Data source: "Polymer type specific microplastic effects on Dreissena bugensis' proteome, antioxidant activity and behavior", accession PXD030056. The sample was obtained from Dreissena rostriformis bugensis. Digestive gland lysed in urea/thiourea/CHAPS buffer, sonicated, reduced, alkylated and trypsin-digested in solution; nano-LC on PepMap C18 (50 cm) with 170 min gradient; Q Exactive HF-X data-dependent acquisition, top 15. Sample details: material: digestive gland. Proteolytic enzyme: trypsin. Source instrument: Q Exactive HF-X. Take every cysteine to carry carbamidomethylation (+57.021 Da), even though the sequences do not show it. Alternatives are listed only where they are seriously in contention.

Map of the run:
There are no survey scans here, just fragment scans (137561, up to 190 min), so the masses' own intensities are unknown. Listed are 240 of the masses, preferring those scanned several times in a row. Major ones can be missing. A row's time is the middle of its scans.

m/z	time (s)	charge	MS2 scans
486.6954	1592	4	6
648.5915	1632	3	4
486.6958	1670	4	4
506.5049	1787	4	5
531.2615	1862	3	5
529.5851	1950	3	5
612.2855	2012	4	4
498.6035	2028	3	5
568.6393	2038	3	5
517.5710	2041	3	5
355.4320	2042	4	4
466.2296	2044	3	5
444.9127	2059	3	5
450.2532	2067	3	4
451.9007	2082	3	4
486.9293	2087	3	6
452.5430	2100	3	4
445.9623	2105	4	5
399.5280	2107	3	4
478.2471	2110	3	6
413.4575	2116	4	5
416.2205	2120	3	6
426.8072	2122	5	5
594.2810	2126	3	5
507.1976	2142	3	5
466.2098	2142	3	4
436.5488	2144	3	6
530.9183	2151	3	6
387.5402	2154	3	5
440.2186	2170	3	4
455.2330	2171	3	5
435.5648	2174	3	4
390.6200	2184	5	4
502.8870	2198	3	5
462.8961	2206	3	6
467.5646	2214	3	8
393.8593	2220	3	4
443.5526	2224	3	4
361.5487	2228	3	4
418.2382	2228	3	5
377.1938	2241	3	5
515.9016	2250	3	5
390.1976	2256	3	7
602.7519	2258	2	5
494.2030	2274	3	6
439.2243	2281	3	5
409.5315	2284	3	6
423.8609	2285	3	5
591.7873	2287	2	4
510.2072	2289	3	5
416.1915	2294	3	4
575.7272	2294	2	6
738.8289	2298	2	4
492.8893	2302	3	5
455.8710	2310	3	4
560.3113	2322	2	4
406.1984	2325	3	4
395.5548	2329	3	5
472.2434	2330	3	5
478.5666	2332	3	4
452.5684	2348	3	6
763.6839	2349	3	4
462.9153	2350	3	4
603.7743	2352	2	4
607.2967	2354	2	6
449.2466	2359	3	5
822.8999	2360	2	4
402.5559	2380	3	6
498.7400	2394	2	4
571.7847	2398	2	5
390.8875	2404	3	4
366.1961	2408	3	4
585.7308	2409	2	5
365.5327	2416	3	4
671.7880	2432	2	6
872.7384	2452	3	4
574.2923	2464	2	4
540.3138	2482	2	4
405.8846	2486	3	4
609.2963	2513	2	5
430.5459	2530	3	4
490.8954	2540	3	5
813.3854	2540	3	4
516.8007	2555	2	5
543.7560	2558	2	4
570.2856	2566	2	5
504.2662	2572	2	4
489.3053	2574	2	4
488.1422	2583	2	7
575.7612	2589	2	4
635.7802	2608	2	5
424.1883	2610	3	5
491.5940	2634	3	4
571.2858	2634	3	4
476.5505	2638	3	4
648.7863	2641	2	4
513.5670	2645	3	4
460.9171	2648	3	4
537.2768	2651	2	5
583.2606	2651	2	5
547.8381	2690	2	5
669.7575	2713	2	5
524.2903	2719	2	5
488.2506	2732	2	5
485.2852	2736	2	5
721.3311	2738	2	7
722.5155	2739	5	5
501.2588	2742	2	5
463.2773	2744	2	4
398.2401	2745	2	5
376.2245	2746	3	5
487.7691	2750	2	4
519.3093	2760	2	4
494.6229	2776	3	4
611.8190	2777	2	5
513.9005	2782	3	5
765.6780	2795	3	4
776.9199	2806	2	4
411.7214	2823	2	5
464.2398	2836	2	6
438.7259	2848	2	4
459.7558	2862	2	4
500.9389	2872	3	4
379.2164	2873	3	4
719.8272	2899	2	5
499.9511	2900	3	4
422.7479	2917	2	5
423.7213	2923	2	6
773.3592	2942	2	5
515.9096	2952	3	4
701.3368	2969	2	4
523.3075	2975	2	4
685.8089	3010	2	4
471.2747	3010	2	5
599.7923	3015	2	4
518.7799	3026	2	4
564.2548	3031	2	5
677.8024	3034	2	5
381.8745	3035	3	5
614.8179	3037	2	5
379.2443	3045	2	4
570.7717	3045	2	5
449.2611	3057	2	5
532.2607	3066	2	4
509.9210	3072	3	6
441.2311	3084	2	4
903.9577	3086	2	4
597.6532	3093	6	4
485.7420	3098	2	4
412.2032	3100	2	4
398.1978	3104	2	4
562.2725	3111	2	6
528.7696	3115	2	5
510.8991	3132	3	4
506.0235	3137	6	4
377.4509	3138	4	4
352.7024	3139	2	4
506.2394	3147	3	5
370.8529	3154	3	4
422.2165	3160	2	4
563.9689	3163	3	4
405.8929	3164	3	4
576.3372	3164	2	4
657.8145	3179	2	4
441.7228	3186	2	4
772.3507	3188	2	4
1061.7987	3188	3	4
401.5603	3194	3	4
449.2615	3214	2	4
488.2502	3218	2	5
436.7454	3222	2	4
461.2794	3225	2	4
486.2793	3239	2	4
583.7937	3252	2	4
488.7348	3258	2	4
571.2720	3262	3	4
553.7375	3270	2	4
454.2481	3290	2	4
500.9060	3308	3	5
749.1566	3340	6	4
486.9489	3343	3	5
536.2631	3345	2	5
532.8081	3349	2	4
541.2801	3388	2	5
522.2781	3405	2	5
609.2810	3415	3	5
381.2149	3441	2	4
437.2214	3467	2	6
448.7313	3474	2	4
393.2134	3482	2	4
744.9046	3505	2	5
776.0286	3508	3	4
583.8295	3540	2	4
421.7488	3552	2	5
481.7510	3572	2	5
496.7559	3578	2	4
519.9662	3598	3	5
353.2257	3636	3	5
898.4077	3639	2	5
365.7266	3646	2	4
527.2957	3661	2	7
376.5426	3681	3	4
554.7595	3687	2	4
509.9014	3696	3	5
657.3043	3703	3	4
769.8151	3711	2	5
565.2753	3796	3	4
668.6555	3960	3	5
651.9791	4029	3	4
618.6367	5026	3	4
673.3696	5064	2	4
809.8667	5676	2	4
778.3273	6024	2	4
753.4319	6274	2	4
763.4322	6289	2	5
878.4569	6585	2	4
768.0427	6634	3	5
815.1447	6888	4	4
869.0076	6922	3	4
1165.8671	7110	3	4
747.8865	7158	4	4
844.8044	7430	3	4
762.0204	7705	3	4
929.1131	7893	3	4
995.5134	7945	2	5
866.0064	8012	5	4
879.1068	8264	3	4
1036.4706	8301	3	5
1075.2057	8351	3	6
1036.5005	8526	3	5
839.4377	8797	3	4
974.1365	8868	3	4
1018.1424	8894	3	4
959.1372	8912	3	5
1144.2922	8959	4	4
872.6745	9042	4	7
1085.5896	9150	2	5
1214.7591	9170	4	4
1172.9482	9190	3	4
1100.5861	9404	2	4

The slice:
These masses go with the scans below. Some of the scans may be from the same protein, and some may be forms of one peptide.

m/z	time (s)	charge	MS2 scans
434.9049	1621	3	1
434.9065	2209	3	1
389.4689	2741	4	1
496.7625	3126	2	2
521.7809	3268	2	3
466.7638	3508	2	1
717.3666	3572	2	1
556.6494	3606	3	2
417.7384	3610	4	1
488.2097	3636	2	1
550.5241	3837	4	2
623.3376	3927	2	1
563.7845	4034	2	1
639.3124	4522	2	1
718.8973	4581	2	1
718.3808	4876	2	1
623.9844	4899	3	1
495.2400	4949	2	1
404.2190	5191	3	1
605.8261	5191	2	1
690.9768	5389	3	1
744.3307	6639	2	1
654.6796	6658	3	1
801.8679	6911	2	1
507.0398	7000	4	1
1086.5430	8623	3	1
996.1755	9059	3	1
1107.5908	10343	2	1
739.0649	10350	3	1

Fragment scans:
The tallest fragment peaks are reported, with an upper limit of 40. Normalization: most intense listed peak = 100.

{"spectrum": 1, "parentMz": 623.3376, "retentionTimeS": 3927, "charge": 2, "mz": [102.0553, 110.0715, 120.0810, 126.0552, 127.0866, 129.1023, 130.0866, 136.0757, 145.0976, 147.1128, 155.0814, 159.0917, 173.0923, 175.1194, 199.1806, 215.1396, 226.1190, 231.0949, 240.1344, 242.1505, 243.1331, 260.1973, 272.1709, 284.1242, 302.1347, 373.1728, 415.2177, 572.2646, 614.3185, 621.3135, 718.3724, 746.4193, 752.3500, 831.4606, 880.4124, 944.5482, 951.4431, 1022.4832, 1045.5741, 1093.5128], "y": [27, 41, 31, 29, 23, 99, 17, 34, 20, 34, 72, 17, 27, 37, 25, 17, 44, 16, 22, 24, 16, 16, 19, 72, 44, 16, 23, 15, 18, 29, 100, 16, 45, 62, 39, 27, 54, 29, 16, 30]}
Peak labels:
  102.0553 Imm-E
  129.1023 y1-18
  130.0866 y1-17
  145.0976 a2
  147.1128 y1
  155.0814 b2-18
  173.0923 b2
  260.1973 y2
  284.1242 b3-18
  302.1347 b3
  415.2177 b4
  614.3185 y5-17
  718.3724 y6
  831.4606 y7
  944.5482 y8
Proposed peptide: ATELISQENLK
How sure: 99%
Could also be: none
Source protein: Mitochondrial proton/calcium exchanger protein (DPMN_163735, A0A9D4ETU7, Dreissena polymorpha)
Likely co-fragmented peptide: GPAAAQMFGNAGR [z=2] - y1 175.1194, b3 226.1190, y6 621.3135, y7 752.3500, y8 880.4124, y9 951.4431, y10 1022.4832

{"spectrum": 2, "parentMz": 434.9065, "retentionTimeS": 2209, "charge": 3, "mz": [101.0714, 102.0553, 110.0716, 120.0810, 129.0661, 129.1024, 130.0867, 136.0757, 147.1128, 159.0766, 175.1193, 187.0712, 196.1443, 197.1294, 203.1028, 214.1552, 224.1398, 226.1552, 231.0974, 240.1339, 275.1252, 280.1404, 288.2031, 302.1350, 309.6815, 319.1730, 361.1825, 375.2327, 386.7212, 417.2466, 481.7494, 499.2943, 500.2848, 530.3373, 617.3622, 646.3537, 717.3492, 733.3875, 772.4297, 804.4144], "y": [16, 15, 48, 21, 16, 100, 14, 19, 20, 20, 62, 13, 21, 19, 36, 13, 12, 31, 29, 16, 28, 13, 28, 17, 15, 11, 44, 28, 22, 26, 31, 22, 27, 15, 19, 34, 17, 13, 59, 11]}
Peak labels:
  101.0714 a1
  175.1193 y1
  214.1552 a2
  224.1398 b2-18
  309.6815 y5^2
  375.2327 y3
  481.7494 y9^2
  499.2943 b5
  733.3875 y6
  804.4144 y7
Proposed peptide: QIVSAADDKTVR
How sure: 99%
Could also be: none
Source protein: Serine-threonine kinase receptor-associated protein (DPMN_052551, A0A9D4CLH1, Dreissena polymorpha)

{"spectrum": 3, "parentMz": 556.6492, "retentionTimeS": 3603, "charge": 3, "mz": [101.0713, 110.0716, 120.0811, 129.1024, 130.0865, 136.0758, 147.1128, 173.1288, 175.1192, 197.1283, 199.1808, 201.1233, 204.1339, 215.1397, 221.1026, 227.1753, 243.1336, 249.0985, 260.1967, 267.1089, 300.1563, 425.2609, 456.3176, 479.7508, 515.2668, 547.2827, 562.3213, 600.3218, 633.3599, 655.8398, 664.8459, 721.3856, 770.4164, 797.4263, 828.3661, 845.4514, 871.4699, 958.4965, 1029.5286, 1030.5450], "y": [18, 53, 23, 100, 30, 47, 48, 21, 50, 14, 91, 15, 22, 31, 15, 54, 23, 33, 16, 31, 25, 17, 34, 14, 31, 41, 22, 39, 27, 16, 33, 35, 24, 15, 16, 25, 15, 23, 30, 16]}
Peak labels:
  110.0716 Imm-H
  175.1192 y1
  199.1808 a2
  215.1397 internal-LE-28
  227.1753 b2
  243.1336 internal-LE
  300.1563 internal-LEG
  425.2609 y3
  479.7508 y8^2
  515.2668 y9^2
  562.3213 y4
  600.3218 y11^2
  633.3599 y5
  655.8398 y12-18^2
  664.8459 y12^2
  721.3856 y13^2
  770.4164 y6
  871.4699 y7
  958.4965 y8
  1029.5286 y9
Proposed peptide: LLLEGIASTHAHHLR
How sure: 99%
Could also be: none
Source protein: BAR domain-containing protein (DPMN_151353, A0A9D4J782, Dreissena polymorpha)

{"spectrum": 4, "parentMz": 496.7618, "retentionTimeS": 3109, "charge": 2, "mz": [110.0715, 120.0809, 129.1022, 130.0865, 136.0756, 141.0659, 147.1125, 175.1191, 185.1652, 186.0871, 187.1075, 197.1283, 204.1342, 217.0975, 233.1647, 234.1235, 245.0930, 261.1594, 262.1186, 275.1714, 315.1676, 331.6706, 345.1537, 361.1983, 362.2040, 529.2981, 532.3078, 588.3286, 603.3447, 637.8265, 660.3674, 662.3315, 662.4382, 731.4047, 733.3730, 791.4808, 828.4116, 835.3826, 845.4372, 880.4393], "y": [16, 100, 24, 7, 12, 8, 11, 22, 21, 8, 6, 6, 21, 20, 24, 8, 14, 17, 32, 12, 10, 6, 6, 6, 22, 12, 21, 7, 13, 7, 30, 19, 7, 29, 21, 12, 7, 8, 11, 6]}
Peak labels:
  120.0809 Imm-F
  129.1022 y1-18
  130.0865 y1-17
  147.1125 y1
  186.0871 internal-NA
  187.1075 y2-17
  204.1342 y2
  234.1235 a2
  245.0930 b2-17
  262.1186 b2
  275.1714 y3
  362.2040 y4
  532.3078 y6
  603.3447 y7
  660.3674 y8
  731.4047 y9
Proposed peptide: FNAGAGLSAGK
How sure: 99%
Could also be: none
Source protein: Obg-like ATPase 1 (DPMN_128752, A0A9D4H1F8, Dreissena polymorpha)

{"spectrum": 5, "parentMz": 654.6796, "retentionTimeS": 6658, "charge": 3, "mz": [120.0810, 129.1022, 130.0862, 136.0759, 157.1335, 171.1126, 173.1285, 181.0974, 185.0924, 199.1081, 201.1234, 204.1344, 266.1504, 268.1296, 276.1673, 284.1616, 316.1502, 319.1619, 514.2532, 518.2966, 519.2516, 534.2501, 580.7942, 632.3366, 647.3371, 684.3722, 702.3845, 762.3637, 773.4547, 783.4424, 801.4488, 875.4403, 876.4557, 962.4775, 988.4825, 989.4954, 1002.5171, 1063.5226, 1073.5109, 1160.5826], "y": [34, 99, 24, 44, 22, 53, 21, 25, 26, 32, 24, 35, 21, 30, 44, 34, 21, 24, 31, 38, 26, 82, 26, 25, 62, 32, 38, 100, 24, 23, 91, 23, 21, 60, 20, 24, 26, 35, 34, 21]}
Peak labels:
  120.0810 Imm-F
  129.1022 y1-18
  130.0862 y1-17
  171.1126 internal-PT-28
  173.1285 internal-SL-28
  181.0974 internal-PT-18
  185.0924 internal-PS
  199.1081 internal-PT
  201.1234 internal-SL
  204.1344 y2
  266.1504 internal-PSV-18
  284.1616 internal-PSV
  316.1502 internal-SLD
  319.1619 y3
  514.2532 internal-PTSLD
  518.2966 b4
  534.2501 y5
  580.7942 y11^2
  647.3371 y6
  684.3722 b6-18
  702.3845 b6
  762.3637 y7
  773.4547 a7
  783.4424 b7-18
  801.4488 b7
  875.4403 y8
  962.4775 y9
  1063.5226 y10
  1160.5826 y11
Proposed peptide: KLEFPSVPTSLDLSQDGK picked at isotope +1
How sure: 99%
Could also be: none
Source protein: Serine-threonine kinase receptor-associated protein (DPMN_052551, A0A9D4CLH1, Dreissena polymorpha)

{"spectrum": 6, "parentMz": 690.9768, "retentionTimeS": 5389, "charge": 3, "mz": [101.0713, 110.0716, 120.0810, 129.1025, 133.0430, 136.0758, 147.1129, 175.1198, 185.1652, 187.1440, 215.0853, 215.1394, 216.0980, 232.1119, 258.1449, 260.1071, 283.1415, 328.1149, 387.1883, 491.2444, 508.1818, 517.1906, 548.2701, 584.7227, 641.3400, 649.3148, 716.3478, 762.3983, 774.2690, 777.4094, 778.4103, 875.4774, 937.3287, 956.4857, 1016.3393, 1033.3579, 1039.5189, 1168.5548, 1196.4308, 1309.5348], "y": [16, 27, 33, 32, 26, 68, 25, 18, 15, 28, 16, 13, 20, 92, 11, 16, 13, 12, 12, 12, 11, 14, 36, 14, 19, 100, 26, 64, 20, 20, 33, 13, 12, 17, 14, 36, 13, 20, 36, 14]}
Peak labels:
  101.0713 Imm-Q
  110.0716 Imm-H
  120.0810 Imm-F
  129.1025 y1-18
  133.0430 a1
  136.0758 Imm-Y
  147.1129 y1
  187.1440 internal-LT-28
  215.1394 internal-LT
  216.0980 internal-SQ
  232.1119 a2
  258.1449 y2-18
  260.1071 b2
  387.1883 y3-17
  491.2444 y4
  508.1818 b9-18^2
  517.1906 b9^2
  548.2701 y5
  649.3148 y6
  762.3983 y7
  875.4774 y8
  1033.3579 b9
  1196.4308 b10
  1309.5348 b11
Proposed peptide: CVDFSHDGDYLLTGSQEK
How sure: 90%
Could also be: none
Source protein: Serine-threonine kinase receptor-associated protein (DPMN_052551, A0A9D4CLH1, Dreissena polymorpha)

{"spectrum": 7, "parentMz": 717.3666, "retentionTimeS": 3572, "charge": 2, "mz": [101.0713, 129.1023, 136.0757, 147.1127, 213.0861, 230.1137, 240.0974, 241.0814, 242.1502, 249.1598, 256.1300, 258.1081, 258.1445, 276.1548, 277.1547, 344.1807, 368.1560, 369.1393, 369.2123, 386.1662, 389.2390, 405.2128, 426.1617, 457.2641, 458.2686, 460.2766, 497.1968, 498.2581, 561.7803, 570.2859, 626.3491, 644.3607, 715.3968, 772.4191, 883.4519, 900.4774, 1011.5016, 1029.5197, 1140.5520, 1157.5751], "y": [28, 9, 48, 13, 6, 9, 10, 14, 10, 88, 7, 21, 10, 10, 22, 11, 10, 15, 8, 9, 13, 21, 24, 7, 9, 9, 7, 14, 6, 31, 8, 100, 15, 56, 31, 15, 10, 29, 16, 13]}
Peak labels:
  101.0713 Imm-Q
  129.1023 y1-18
  136.0757 Imm-Y
  147.1127 y1
  230.1137 internal-QE-28
  240.0974 internal-QE-18
  242.1502 internal-IQ
  249.1598 a2
  256.1300 internal-APS
  258.1081 internal-QE
  258.1445 y2-18
  276.1548 y2
  277.1547 b2
  368.1560 internal-QEQ-18
  369.2123 internal-PSAL
  386.1662 internal-QEQ
  389.2390 y3
  405.2128 b3
  460.2766 y4
  498.2581 internal-PSALE
  570.2859 y11-18^2
  626.3491 y6-18
  644.3607 y6
  715.3968 y7
  772.4191 y8
  883.4519 y9-17
  900.4774 y9
  1011.5016 y10-18
  1029.5197 y10
  1157.5751 y11
Proposed peptide: YIQEQGAPSALEK
How sure: 99%
Could also be: none
Source protein: Obg-like ATPase 1 (DPMN_128752, A0A9D4H1F8, Dreissena polymorpha)

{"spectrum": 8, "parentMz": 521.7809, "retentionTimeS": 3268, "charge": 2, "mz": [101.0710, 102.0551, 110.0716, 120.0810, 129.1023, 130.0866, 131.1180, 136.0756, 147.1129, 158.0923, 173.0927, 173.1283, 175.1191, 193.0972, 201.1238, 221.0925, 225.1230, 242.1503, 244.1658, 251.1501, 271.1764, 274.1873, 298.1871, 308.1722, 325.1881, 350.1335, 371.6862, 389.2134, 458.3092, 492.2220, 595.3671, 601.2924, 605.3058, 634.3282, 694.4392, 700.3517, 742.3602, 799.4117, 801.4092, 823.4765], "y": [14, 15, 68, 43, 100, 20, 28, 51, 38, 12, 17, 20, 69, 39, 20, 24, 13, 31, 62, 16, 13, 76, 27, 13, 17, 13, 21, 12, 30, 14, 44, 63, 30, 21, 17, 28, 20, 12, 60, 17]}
Peak labels:
  101.0710 Imm-Q
  158.0923 y1-17
  175.1191 y1
  225.1230 b2-17
  242.1503 b2
  274.1873 y2
  325.1881 b3-18
  389.2134 y3
  601.2924 y5
  801.4092 y7
Proposed peptide: LQTVPDDVR
How sure: 99%
Could also be: none
Source protein: Mitochondrial proton/calcium exchanger protein (DPMN_163735, A0A9D4ETU7, Dreissena polymorpha)

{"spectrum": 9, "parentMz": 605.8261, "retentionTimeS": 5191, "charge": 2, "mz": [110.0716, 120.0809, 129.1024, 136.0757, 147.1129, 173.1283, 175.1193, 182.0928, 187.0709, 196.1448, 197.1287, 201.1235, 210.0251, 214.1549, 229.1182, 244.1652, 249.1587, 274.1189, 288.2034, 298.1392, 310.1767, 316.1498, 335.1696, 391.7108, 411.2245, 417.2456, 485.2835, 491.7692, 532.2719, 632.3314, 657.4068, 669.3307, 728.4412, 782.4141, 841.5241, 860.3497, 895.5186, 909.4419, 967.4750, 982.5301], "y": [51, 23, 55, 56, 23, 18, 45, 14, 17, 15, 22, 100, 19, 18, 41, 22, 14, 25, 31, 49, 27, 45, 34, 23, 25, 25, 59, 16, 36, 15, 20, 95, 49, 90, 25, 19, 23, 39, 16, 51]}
Peak labels:
  110.0716 Imm-H
  175.1193 y1
  201.1235 a2
  229.1182 b2
  288.2034 y2
  298.1392 b3-18
  316.1498 b3
  335.1696 y5^2
  391.7108 y6^2
  411.2245 b4-18
  417.2456 y3
  491.7692 y8^2
  532.2719 y4
  669.3307 y5
  782.4141 y6
  982.5301 y8
Proposed peptide: DLSIIHDELR
How sure: 99%
Could also be: none
Source protein: Obg-like ATPase 1 (DPMN_128752, A0A9D4H1F8, Dreissena polymorpha)

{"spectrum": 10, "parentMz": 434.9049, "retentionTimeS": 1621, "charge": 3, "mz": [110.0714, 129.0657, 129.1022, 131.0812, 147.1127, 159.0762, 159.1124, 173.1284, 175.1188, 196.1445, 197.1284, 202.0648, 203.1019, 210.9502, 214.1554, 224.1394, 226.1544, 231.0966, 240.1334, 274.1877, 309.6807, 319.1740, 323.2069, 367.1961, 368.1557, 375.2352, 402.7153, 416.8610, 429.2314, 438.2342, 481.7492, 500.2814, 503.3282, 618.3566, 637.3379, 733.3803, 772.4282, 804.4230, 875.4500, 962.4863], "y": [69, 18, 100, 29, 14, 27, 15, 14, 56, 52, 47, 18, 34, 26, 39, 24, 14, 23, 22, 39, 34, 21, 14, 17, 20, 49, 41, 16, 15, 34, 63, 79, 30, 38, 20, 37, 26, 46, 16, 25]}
The same precursor as scan 2, but 10 min earlier. Shared peaks include that scan's y1, y3, y5^2, y6, y7 and y9^2.
Peak labels:
  131.0812 internal-SA-28
  159.0762 internal-SA
  175.1188 y1
  214.1554 a2
  224.1394 b2-18
  274.1877 y2
  309.6807 y5^2
  323.2069 b3-18
  367.1961 y6^2
  375.2352 y3
  402.7153 y7^2
  429.2314 precursor-17^3
  438.2342 y8^2
  481.7492 y9^2
  503.3282 y4
  618.3566 y5
  733.3803 y6
  804.4230 y7
  875.4500 y8
  962.4863 y9
Proposed peptide: QIVSAADDKTVR
How sure: 99%
Could also be: none
Source protein: Serine-threonine kinase receptor-associated protein (DPMN_052551, A0A9D4CLH1, Dreissena polymorpha)

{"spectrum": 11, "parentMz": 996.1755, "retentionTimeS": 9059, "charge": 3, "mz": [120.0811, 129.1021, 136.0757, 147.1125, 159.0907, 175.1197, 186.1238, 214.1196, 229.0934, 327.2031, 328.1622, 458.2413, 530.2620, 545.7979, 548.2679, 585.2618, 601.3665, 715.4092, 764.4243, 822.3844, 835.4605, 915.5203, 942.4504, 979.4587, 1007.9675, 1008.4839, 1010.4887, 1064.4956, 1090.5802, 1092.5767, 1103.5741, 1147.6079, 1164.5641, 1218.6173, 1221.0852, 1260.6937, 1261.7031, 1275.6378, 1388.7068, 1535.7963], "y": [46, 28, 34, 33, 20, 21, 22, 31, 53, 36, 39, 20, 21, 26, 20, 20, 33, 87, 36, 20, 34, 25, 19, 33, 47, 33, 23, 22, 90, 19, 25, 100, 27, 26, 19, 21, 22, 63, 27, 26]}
Peak labels:
  129.1021 y1-18
  136.0757 Imm-Y
  147.1125 y1
  186.1238 internal-NV-28
  214.1196 internal-NV
  229.0934 b2
  328.1622 b3
  545.7979 y11^2
  585.2618 b5
  601.3665 y6
  764.4243 y7
  835.4605 y8
  1010.4887 b10-18
  1090.5802 y11
  1092.5767 y23-18^2
  1147.6079 y12
  1260.6937 y13
  1261.7031 y13 iso1
Proposed peptide: NNVQESLGSVLVDAGNELGPGTAYGNALVK
How sure: 90%
Could also be: none
Source protein: BAR domain-containing protein (DPMN_151353, A0A9D4J782, Dreissena polymorpha)

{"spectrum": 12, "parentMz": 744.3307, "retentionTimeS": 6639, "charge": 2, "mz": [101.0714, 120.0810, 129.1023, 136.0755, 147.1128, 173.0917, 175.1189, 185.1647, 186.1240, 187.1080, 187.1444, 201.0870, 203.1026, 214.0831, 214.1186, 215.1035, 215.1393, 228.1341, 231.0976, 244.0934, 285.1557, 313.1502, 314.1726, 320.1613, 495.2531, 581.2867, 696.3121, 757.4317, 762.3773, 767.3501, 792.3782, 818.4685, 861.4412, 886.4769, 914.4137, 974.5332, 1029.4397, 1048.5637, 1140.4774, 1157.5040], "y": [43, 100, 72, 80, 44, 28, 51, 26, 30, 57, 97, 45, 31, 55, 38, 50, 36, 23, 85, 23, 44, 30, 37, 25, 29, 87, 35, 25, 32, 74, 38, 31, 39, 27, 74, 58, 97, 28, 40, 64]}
Peak labels:
  101.0714 Imm-Q
  120.0810 Imm-F
  175.1189 y1
  214.0831 b3-18
  313.1502 b4-18
  581.2867 y4
  696.3121 y5
  767.3501 y6
  914.4137 y7
  1029.4397 y8
  1140.4774 y9-17
  1157.5040 y9
Proposed peptide: GSSVQDFADFMQR
How sure: 99%
Could also be: none
Source protein: Mitochondrial proton/calcium exchanger protein (DPMN_163735, A0A9D4ETU7, Dreissena polymorpha)

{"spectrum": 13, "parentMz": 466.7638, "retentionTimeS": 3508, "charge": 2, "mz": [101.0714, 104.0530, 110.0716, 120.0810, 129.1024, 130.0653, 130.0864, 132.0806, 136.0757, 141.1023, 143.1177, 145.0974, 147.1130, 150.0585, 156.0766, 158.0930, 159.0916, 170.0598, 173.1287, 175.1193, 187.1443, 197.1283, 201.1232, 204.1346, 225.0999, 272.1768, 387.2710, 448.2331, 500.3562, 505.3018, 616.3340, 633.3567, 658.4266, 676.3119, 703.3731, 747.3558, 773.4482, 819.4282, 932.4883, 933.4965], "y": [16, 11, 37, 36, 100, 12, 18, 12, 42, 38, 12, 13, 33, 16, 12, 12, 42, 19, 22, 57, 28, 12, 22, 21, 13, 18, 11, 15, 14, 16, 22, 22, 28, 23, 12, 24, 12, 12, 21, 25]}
Peak labels:
  101.0714 Imm-Q
  129.1024 y1-18
  130.0864 y1-17
  147.1130 y1
  159.0916 Imm-W
  204.1346 y2
  272.1768 a2
  505.3018 y5
  616.3340 y6-17
  633.3567 y6
Proposed peptide: LWQTTVGK
How sure: 99%
Could also be: none
Source protein: Serine-threonine kinase receptor-associated protein (DPMN_052551, A0A9D4CLH1, Dreissena polymorpha)

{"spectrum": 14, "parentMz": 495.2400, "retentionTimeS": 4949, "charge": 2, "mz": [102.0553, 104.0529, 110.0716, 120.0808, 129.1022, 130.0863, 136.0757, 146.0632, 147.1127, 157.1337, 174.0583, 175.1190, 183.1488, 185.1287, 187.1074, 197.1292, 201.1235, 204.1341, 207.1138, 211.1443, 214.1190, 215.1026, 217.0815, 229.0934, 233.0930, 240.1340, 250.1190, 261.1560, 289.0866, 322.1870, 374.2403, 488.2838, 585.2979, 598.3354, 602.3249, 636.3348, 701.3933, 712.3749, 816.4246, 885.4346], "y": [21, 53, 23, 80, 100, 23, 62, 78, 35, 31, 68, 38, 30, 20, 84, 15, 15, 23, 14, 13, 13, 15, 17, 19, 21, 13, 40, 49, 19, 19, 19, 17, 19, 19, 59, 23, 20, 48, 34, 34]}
Peak labels:
  104.0529 Imm-M
  129.1022 y1-18
  130.0863 y1-17
  146.0632 a1
  147.1127 y1
  174.0583 b1
  187.1074 y2-17
  204.1341 y2
  214.1190 internal-VN
  215.1026 internal-DV
  229.0934 internal-NN
  261.1560 y3
  289.0866 b2
  374.2403 y4
  488.2838 y5
  585.2979 y6-17
  602.3249 y6
  701.3933 y7
  816.4246 y8
Proposed peptide: [+42.0106]-MDVNNLGGK
How sure: 99%
Could also be: none
Source protein: BAR domain-containing protein (DPMN_151353, A0A9D4J782, Dreissena polymorpha)

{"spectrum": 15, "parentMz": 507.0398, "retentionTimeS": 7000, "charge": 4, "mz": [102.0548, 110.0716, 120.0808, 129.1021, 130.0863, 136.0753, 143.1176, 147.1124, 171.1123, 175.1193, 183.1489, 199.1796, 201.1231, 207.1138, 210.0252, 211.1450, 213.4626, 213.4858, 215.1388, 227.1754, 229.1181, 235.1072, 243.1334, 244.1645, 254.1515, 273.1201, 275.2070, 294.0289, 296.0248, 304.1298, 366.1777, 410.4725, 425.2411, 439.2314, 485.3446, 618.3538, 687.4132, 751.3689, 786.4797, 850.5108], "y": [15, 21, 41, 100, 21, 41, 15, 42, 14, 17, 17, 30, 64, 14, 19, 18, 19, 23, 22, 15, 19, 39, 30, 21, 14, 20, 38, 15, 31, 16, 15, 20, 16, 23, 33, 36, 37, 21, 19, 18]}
Peak labels:
  102.0548 Imm-E
  110.0716 Imm-H
  129.1021 y1-18
  130.0863 y1-17
  136.0753 Imm-Y
  147.1124 y1
  215.1388 a2
  243.1334 b2
  273.1201 internal-ANS
  275.2070 y2
  366.1777 internal-LHD
  485.3446 y4
  618.3538 y11^2
  850.5108 y7
Proposed peptide: LEYASLLANSLHDIPLKK
How sure: 90%
Could also be: none
Source protein: Mitochondrial proton/calcium exchanger protein (DPMN_163735, A0A9D4ETU7, Dreissena polymorpha)

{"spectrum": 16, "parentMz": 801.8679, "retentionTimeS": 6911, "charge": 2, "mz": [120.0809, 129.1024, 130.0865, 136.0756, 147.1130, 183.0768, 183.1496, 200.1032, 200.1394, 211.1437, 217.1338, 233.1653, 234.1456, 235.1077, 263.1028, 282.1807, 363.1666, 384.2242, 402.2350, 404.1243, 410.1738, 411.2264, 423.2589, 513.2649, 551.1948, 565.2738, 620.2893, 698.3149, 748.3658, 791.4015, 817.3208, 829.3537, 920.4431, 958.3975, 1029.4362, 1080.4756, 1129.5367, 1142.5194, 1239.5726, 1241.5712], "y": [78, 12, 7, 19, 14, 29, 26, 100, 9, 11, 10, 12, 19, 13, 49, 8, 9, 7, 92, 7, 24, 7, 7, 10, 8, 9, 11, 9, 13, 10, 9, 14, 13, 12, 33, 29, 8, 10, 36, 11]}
Peak labels:
  120.0809 Imm-F
  129.1024 y1-18
  130.0865 y1-17
  147.1130 y1
  234.1456 y2
  235.1077 a2
  263.1028 b2
  384.2242 y4-18
  402.2350 y4
  404.1243 internal-CEN
  410.1738 b3
  513.2649 y5-17
  551.1948 internal-CENF
  791.4015 y7
  920.4431 y8
  1080.4756 y9
Proposed peptide: FDFLCENFQPASK
How sure: 99%
Could also be: none
Source protein: Obg-like ATPase 1 (DPMN_128752, A0A9D4H1F8, Dreissena polymorpha)

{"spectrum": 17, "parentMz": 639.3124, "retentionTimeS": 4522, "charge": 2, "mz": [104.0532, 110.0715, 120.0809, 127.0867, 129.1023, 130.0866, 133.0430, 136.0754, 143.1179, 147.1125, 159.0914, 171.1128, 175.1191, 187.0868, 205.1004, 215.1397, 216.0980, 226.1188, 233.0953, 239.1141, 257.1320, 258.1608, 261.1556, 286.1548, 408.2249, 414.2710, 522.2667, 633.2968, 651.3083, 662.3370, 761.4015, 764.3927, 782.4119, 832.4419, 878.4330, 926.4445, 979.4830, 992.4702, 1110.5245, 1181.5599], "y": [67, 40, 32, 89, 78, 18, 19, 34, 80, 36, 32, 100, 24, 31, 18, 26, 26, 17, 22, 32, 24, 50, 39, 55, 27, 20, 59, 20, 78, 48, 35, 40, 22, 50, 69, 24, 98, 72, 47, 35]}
Peak labels:
  129.1023 y1-18
  130.0866 y1-17
  133.0430 Imm-C(cam)
  147.1125 y1
  159.0914 Imm-W
  258.1608 a2
  286.1548 b2
  662.3370 y6
  761.4015 y7
  832.4419 y8
  992.4702 y9
Proposed peptide: VWCAVSGEELK
How sure: 99%
Could also be: none
Source protein: Serine-threonine kinase receptor-associated protein (DPMN_052551, A0A9D4CLH1, Dreissena polymorpha)

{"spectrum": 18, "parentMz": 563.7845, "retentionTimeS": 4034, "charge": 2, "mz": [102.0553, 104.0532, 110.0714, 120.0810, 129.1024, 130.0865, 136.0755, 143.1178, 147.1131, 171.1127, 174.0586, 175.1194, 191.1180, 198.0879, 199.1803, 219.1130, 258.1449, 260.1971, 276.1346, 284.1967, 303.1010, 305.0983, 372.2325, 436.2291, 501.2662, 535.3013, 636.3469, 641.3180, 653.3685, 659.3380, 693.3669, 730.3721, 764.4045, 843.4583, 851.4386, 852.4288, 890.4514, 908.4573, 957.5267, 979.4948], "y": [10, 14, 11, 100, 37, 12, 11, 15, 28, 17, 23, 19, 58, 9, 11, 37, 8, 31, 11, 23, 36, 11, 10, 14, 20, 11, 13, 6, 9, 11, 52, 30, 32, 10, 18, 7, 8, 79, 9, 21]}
Peak labels:
  120.0810 Imm-F
  175.1194 y1
  191.1180 a2
  219.1130 b2
  258.1449 internal-GTV
  276.1346 b3
  436.2291 y3
  535.3013 y4
  636.3469 y5
  693.3669 y6
  764.4045 y7
  851.4386 y8
  890.4514 y9-18
  908.4573 y9
  979.4948 y10
Proposed peptide: FAGSAGTVFNR
How sure: 99%
Could also be: none
Source protein: BAR domain-containing protein (DPMN_151353, A0A9D4J782, Dreissena polymorpha)

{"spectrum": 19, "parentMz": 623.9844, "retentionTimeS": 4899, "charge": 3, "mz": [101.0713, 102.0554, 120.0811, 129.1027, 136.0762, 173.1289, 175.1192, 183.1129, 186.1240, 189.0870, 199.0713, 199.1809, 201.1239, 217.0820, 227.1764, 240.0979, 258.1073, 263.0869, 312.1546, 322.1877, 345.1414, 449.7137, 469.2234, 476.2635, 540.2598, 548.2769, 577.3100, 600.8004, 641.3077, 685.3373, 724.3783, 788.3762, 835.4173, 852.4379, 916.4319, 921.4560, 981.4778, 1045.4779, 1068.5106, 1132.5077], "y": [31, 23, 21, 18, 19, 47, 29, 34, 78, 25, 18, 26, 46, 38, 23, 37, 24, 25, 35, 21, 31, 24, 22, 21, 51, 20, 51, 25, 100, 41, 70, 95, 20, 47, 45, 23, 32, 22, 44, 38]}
Peak labels:
  101.0713 Imm-Q
  175.1192 y1
  186.1240 a2
  548.2769 y5
  600.8004 y11^2
  685.3373 y6
Proposed peptide: NVQQSITDSLVHQASSR
How sure: 90%
Could also be: none
Source protein: GOLD domain-containing protein (DPMN_157905, A0A9D4IMP8, Dreissena polymorpha)

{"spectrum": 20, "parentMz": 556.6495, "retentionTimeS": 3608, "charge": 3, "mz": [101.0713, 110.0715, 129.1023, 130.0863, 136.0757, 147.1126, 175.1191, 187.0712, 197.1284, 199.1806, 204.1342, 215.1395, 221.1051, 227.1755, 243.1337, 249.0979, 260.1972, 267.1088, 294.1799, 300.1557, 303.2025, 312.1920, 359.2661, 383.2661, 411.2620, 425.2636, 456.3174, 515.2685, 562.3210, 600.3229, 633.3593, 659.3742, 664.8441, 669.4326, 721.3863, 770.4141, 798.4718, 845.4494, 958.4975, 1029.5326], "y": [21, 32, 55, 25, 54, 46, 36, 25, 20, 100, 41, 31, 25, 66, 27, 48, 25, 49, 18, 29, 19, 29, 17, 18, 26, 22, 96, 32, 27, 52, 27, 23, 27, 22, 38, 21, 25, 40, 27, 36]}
Same precursor as scan 3 and at about the same time. The peaks in common include that scan's y5, y6, y8, y9, y9^2, y11^2, y12^2 and y13^2.
Peak labels:
  110.0715 Imm-H
  175.1191 y1
  199.1806 a2
  227.1755 b2
  300.1557 internal-LEG
  425.2636 y3
  515.2685 y9^2
  562.3210 y4
  600.3229 y11^2
  633.3593 y5
  664.8441 y12^2
  721.3863 y13^2
  770.4141 y6
  958.4975 y8
  1029.5326 y9
Proposed peptide: LLLEGIASTHAHHLR
How sure: 99%
Could also be: none
Source protein: BAR domain-containing protein (DPMN_151353, A0A9D4J782, Dreissena polymorpha)
Likely co-fragmented peptide: ADQENVPVLK [z=2] - y1 147.1126, b2 187.0712, y2 260.1972, y3 359.2661, y4 456.3174, y6 669.4326, y7 798.4718

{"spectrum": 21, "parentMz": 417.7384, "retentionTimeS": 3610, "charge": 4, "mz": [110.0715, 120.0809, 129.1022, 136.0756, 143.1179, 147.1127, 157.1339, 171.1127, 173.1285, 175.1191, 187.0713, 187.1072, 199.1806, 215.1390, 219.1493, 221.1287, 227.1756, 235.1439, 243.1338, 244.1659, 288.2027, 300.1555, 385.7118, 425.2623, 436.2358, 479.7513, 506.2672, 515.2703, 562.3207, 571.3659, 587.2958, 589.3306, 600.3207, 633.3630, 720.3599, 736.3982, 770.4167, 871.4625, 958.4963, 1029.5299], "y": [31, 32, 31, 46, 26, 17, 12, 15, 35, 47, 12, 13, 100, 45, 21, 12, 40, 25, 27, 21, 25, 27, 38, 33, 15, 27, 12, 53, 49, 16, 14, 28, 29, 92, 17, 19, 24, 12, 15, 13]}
Same neutral mass as scan 3, at another charge and at about the same time. Shared peaks include that scan's y5, y6, y7, y8, y8^2, y9, y9^2 and y11^2.
Peak labels:
  110.0715 Imm-H
  143.1179 internal-GI-28
  171.1127 internal-GI
  175.1191 y1
  187.0713 internal-EG
  199.1806 a2
  215.1390 internal-LE-28
  227.1756 b2
  243.1338 internal-LE
  288.2027 y2
  300.1555 internal-LEG
  385.7118 y6^2
  425.2623 y3
  436.2358 y7^2
  479.7513 y8^2
  506.2672 y9-18^2
  515.2703 y9^2
  562.3207 y4
  600.3207 y11^2
  633.3630 y5
  770.4167 y6
  871.4625 y7
  958.4963 y8
  1029.5299 y9
Proposed peptide: LLLEGIASTHAHHLR
How sure: 99%
Could also be: none
Source protein: BAR domain-containing protein (DPMN_151353, A0A9D4J782, Dreissena polymorpha)

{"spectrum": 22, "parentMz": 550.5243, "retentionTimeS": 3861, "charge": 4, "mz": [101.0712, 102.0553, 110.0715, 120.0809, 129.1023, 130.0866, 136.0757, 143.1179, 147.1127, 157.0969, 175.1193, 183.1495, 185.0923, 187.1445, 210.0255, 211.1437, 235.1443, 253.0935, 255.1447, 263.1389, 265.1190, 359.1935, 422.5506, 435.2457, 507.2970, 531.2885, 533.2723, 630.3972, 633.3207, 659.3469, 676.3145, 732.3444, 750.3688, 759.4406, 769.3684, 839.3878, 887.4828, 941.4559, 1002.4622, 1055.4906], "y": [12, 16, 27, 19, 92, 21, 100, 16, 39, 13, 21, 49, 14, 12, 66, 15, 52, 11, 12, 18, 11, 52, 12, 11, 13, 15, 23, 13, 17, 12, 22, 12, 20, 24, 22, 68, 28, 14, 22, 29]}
Peak labels:
  102.0553 Imm-E
  110.0715 Imm-H
  129.1023 y1-18
  130.0866 y1-17
  136.0757 Imm-Y
  147.1127 y1
  359.1935 y3
  422.5506 y11^3
  633.3207 y11^2
  750.3688 b6
  769.3684 y6
  941.4559 y8
  1055.4906 y9
Proposed peptide: IKEYESPSPINTACLHPDK
How sure: 90%
Could also be: none
Source protein: Serine-threonine kinase receptor-associated protein (DPMN_052551, A0A9D4CLH1, Dreissena polymorpha)

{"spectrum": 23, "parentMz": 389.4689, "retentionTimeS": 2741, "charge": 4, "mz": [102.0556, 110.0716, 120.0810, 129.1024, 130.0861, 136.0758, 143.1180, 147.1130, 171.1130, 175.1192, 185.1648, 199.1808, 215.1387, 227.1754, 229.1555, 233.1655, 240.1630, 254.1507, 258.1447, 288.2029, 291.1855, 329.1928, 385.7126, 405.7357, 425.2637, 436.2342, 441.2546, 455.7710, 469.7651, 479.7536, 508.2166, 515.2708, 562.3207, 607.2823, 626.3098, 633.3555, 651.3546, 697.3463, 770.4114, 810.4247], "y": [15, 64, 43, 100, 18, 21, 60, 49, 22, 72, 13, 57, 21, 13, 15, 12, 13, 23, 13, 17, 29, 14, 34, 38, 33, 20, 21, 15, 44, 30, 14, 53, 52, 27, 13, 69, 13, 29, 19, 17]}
Relative to scan 21, the neutral mass is about 113.08 Da lighter. Shared peaks include scan 21's y3, y4, y5, y6, y6^2, y7^2, y8^2 and y9^2.
Peak labels:
  102.0556 Imm-E
  110.0716 Imm-H
  143.1180 internal-GI-28
  171.1130 internal-GI
  175.1192 y1
  199.1808 a2
  227.1754 b2
  288.2029 y2
  385.7126 y6^2
  425.2637 y3
  436.2342 y7^2
  479.7536 y8^2
  515.2708 y9^2
  562.3207 y4
  633.3555 y5
  770.4114 y6
Proposed peptide: LLEGIASTHAHHLR
How sure: 99%
Could also be: none
Source protein: BAR domain-containing protein (DPMN_151353, A0A9D4J782, Dreissena polymorpha)

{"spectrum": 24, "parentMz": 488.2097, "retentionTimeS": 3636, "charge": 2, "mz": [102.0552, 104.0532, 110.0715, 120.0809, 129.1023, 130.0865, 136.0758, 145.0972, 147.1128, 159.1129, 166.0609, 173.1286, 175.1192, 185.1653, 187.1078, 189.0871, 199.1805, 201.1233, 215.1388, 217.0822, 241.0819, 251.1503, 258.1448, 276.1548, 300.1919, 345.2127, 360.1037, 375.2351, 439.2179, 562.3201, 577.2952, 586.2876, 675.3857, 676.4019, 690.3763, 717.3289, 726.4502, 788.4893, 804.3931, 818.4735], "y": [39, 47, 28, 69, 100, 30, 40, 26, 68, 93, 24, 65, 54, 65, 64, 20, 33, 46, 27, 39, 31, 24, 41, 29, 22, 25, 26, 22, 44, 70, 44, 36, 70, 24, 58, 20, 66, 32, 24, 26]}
Peak labels:
  102.0552 a1
  104.0532 Imm-M
  120.0809 Imm-F
  129.1023 y1-18
  130.0865 y1-17
  136.0758 Imm-Y
  147.1128 y1
  241.0819 b2-18
  258.1448 y2-18
  276.1548 y2
  439.2179 y3
  586.2876 y4
  717.3289 y5
Proposed peptide: EEMFYEK
How sure: 99%
Could also be: none
Source protein: BAR domain-containing protein (DPMN_151353, A0A9D4J782, Dreissena polymorpha)

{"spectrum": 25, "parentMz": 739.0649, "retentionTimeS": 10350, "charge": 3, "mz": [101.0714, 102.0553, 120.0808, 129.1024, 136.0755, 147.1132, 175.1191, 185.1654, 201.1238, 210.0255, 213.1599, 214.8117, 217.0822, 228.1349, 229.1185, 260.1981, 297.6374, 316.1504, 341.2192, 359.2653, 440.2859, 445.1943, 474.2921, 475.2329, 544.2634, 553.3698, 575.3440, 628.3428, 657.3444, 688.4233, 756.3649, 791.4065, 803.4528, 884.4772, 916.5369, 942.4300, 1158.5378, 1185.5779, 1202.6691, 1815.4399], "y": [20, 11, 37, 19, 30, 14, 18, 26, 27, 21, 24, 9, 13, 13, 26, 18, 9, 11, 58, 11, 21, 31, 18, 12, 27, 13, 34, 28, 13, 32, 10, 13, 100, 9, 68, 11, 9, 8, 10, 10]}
Peak labels:
  101.0714 Imm-Q
  102.0553 Imm-E
  129.1024 y1-18
  147.1132 y1
  185.1654 a2
  201.1238 internal-LD-28
  213.1599 b2
  217.0822 internal-DT
  228.1349 internal-QV
  229.1185 internal-LD
  260.1981 y2
  316.1504 internal-TDV
  341.2192 b3
  359.2653 y3
  440.2859 b4
  445.1943 internal-LDTD
  474.2921 y4
  553.3698 b5
  575.3440 y5
  657.3444 y12-17^2
  688.4233 y6
  803.4528 y7
  884.4772 b8
  916.5369 y8
  1185.5779 b11
Proposed peptide: VLQVLDTDEDGLIDITDVLK picked at isotope +1
How sure: 99%
Could also be: none
Source protein: Mitochondrial proton/calcium exchanger protein (DPMN_163735, A0A9D4ETU7, Dreissena polymorpha)

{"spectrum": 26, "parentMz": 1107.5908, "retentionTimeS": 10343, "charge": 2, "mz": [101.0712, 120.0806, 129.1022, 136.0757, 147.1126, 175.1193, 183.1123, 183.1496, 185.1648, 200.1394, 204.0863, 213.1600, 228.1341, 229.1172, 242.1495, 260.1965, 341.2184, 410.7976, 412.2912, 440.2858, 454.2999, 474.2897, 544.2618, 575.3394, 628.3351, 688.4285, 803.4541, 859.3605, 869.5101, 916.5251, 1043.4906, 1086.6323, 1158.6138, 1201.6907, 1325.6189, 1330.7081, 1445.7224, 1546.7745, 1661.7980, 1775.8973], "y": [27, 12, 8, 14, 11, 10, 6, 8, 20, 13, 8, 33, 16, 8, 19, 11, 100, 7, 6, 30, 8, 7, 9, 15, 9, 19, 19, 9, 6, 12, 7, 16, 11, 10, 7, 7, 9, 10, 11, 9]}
Peak labels:
  101.0712 Imm-Q
  129.1022 y1-18
  147.1126 y1
  185.1648 a2
  200.1394 internal-QV-28
  213.1600 b2
  228.1341 internal-QV
  229.1172 internal-LD
  242.1495 internal-LQ
  260.1965 y2
  341.2184 b3
  412.2912 a4
  440.2858 b4
  454.2999 internal-LQVL
  474.2897 y4
  575.3394 y5
  688.4285 y6
  803.4541 y7
  916.5251 y8
  1086.6323 y10
  1201.6907 y11
  1330.7081 y12
  1445.7224 y13
  1546.7745 y14
  1661.7980 y15
Proposed peptide: VLQVLDTDEDGLIDITDVLK
How sure: 99%
Could also be: none
Source protein: Mitochondrial proton/calcium exchanger protein (DPMN_163735, A0A9D4ETU7, Dreissena polymorpha)

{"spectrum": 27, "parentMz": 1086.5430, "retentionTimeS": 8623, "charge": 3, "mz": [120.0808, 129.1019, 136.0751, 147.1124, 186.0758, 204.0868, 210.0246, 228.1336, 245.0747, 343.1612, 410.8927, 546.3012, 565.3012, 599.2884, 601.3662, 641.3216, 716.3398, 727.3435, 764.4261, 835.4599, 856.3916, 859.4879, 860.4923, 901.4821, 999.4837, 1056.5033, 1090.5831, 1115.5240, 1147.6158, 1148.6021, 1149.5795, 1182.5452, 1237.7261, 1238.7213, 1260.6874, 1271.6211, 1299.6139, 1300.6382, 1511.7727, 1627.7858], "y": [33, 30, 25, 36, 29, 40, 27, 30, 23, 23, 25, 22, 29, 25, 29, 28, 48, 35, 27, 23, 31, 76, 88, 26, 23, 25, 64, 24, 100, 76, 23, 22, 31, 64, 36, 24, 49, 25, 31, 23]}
Relative to scan 11, this peptide measures about 271.10 Da heavier. Recurring here: scan 11's y1, y6, y7, y8, y11, y12 and y13.
Peak labels:
  129.1019 y1-18
  136.0751 Imm-Y
  147.1124 y1
  228.1336 internal-VQ
  343.1612 internal-VDAG
  565.3012 y12-18^2
  599.2884 b5
  601.3662 y6
  727.3435 b6
  764.4261 y7
  835.4599 y8
  856.3916 b7
  999.4837 b19^2
  1056.5033 b9
  1090.5831 y11
  1147.6158 y12
  1182.5452 b11-18
  1260.6874 y13
  1271.6211 a12
  1299.6139 b12
  1511.7727 b14
Proposed peptide: DRNNVQESLGSVLVDAGNELGPGTAYGNALVK
How sure: 90%
Could also be: none
Source protein: BAR domain-containing protein (DPMN_151353, A0A9D4J782, Dreissena polymorpha)

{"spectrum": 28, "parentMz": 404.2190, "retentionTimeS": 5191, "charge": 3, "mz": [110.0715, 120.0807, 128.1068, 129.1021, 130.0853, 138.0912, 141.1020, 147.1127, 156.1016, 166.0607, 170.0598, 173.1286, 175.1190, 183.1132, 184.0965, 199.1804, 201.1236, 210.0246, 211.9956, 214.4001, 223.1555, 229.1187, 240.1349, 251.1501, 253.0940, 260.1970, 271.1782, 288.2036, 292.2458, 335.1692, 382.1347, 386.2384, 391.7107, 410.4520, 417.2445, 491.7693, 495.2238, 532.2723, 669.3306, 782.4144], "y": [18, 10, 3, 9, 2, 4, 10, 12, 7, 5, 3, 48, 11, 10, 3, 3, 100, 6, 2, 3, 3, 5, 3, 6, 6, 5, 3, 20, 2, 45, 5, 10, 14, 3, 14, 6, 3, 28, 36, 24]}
The same neutral mass as scan 9, in a different charge state and at about the same time. Recurring here: that scan's y2, y3, y4, y5, y5^2, y6, y6^2 and y8^2.
Peak labels:
  110.0715 Imm-H
  175.1190 y1
  201.1236 a2
  223.1555 internal-IH-28
  229.1187 b2
  251.1501 internal-IH
  253.0940 internal-HD
  271.1782 y2-17
  288.2036 y2
  335.1692 y5^2
  382.1347 internal-HDE
  391.7107 y6^2
  417.2445 y3
  491.7693 y8^2
  532.2723 y4
  669.3306 y5
  782.4144 y6
Proposed peptide: DLSIIHDELR
How sure: 99%
Could also be: none
Source protein: Obg-like ATPase 1 (DPMN_128752, A0A9D4H1F8, Dreissena polymorpha)

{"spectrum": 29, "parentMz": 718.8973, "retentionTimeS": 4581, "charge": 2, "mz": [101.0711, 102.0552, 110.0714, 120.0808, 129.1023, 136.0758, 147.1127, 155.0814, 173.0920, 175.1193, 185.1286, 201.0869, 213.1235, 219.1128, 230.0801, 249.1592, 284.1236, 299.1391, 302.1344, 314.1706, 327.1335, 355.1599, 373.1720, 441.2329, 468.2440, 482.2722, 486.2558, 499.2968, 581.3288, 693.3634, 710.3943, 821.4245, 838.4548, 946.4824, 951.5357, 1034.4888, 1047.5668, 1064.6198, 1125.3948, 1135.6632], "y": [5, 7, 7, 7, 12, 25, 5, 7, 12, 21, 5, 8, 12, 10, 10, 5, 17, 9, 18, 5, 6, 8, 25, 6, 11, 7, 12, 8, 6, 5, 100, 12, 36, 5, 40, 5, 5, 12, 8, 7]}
Peak labels:
  101.0711 Imm-Q
  102.0552 Imm-E
  155.0814 b2-18
  173.0920 b2
  175.1193 y1
  185.1286 internal-AL
  201.0869 internal-EA
  284.1236 b3-18
  302.1344 b3
  314.1706 internal-EAL
  355.1599 b4-18
  373.1720 b4
  468.2440 b5-18
  482.2722 y4-17
  486.2558 b5
  499.2968 y4
  581.3288 b6-18
  693.3634 y6-17
  710.3943 y6
  821.4245 y7-17
  838.4548 y7
  951.5357 y8
  1064.6198 y9
  1135.6632 y10
Proposed peptide: ATEALLQPNPNIR
How sure: 99%
Could also be: none
Source protein: BAR domain-containing protein (DPMN_151353, A0A9D4J782, Dreissena polymorpha)

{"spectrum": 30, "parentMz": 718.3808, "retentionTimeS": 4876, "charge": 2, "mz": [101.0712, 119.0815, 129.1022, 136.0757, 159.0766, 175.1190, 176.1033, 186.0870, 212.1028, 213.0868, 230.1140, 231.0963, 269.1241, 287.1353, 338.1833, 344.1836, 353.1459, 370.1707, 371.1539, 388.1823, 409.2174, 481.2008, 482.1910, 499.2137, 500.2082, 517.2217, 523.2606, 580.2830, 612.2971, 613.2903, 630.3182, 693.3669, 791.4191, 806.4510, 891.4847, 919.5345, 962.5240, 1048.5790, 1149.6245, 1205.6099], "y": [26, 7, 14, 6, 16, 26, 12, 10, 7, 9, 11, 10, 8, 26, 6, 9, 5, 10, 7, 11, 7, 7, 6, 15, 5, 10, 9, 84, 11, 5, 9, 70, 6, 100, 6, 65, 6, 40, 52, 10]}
Peak labels:
  101.0712 Imm-Q
  136.0757 Imm-Y
  159.0766 b2
  175.1190 y1
  186.0870 internal-GQ
  212.1028 internal-QT-18
  213.0868 internal-TE-18
  230.1140 internal-QT
  231.0963 internal-TE
  269.1241 b3-18
  287.1353 b3
  338.1833 y2
  344.1836 internal-TEI
  370.1707 b4-18
  371.1539 b4-17
  388.1823 b4
  409.2174 y3
  499.2137 b5-18
  517.2217 b5
  523.2606 y4
  580.2830 y5
  612.2971 b6-18
  693.3669 y6
  806.4510 y7
  919.5345 y8
  1048.5790 y9
  1149.6245 y10
Proposed peptide: TGQTEILIGNAYR
How sure: 99%
Could also be: none
Source protein: BAR domain-containing protein (DPMN_151353, A0A9D4J782, Dreissena polymorpha)

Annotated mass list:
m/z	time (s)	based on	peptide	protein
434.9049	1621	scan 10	QIVSAADDKTVR	Serine-threonine kinase receptor-associated protein (A0A9D4CLH1)
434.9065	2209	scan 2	QIVSAADDKTVR	Serine-threonine kinase receptor-associated protein (A0A9D4CLH1)
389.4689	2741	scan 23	LLEGIASTHAHHLR	BAR domain-containing protein (A0A9D4J782)
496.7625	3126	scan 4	FNAGAGLSAGK	Obg-like ATPase 1 (A0A9D4H1F8)
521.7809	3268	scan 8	LQTVPDDVR	Mitochondrial proton/calcium exchanger protein (A0A9D4ETU7)
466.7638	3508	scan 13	LWQTTVGK	Serine-threonine kinase receptor-associated protein (A0A9D4CLH1)
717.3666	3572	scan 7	YIQEQGAPSALEK	Obg-like ATPase 1 (A0A9D4H1F8)
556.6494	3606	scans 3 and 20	LLLEGIASTHAHHLR	BAR domain-containing protein (A0A9D4J782)
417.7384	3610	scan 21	LLLEGIASTHAHHLR	BAR domain-containing protein (A0A9D4J782)
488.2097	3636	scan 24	EEMFYEK	BAR domain-containing protein (A0A9D4J782)
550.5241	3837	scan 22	IKEYESPSPINTACLHPDK	Serine-threonine kinase receptor-associated protein (A0A9D4CLH1)
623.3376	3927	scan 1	ATELISQENLK	Mitochondrial proton/calcium exchanger protein (A0A9D4ETU7)
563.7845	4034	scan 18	FAGSAGTVFNR	BAR domain-containing protein (A0A9D4J782)
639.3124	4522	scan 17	VWCAVSGEELK	Serine-threonine kinase receptor-associated protein (A0A9D4CLH1)
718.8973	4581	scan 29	ATEALLQPNPNIR	BAR domain-containing protein (A0A9D4J782)
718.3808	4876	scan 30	TGQTEILIGNAYR	BAR domain-containing protein (A0A9D4J782)
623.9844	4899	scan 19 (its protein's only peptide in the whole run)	NVQQSITDSLVHQASSR	GOLD domain-containing protein (A0A9D4IMP8) (rests on one peptide)
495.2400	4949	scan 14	[+42.0106]-MDVNNLGGK	BAR domain-containing protein (A0A9D4J782)
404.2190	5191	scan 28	DLSIIHDELR	Obg-like ATPase 1 (A0A9D4H1F8)
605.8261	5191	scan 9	DLSIIHDELR	Obg-like ATPase 1 (A0A9D4H1F8)
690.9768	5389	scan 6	CVDFSHDGDYLLTGSQEK	Serine-threonine kinase receptor-associated protein (A0A9D4CLH1)
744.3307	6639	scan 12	GSSVQDFADFMQR	Mitochondrial proton/calcium exchanger protein (A0A9D4ETU7)
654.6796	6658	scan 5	KLEFPSVPTSLDLSQDGK picked at isotope +1	Serine-threonine kinase receptor-associated protein (A0A9D4CLH1)
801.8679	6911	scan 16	FDFLCENFQPASK	Obg-like ATPase 1 (A0A9D4H1F8)
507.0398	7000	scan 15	LEYASLLANSLHDIPLKK	Mitochondrial proton/calcium exchanger protein (A0A9D4ETU7)
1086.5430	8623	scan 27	DRNNVQESLGSVLVDAGNELGPGTAYGNALVK	BAR domain-containing protein (A0A9D4J782)
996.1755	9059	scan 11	NNVQESLGSVLVDAGNELGPGTAYGNALVK	BAR domain-containing protein (A0A9D4J782)
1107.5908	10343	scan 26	VLQVLDTDEDGLIDITDVLK	Mitochondrial proton/calcium exchanger protein (A0A9D4ETU7)
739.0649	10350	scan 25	VLQVLDTDEDGLIDITDVLK picked at isotope +1	Mitochondrial proton/calcium exchanger protein (A0A9D4ETU7)

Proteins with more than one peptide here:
- Scans 1, 8, 12, 15, 25 and 26: 5 peptides of Mitochondrial proton/calcium exchanger protein (DPMN_163735, A0A9D4ETU7, Dreissena polymorpha). These scans cover residues 299-316, 320-332, 772-780 and 784-814 of its 865 residues.
- Scans 2, 5, 6, 10, 13, 17 and 22: 6 peptides of Serine-threonine kinase receptor-associated protein (DPMN_052551, A0A9D4CLH1, Dreissena polymorpha). These scans cover residues 86-96, 106-123, 158-169, 181-198, 219-237 and 293-300 of its 327 residues.
- Scans 3, 11, 14, 18, 20, 21, 23, 24, 27, 29 and 30: 9 peptides of BAR domain-containing protein (DPMN_151353, A0A9D4J782, Dreissena polymorpha). These scans cover residues 1-9, 13-23, 64-76, 78-84, 91-135 and 213-227 of its 255 residues.
- Scans 4, 7, 9, 16 and 28: 4 peptides of Obg-like ATPase 1 (DPMN_128752, A0A9D4H1F8, Dreissena polymorpha). These scans cover residues 71-83, 144-153, 281-293 and 386-396 of its 398 residues.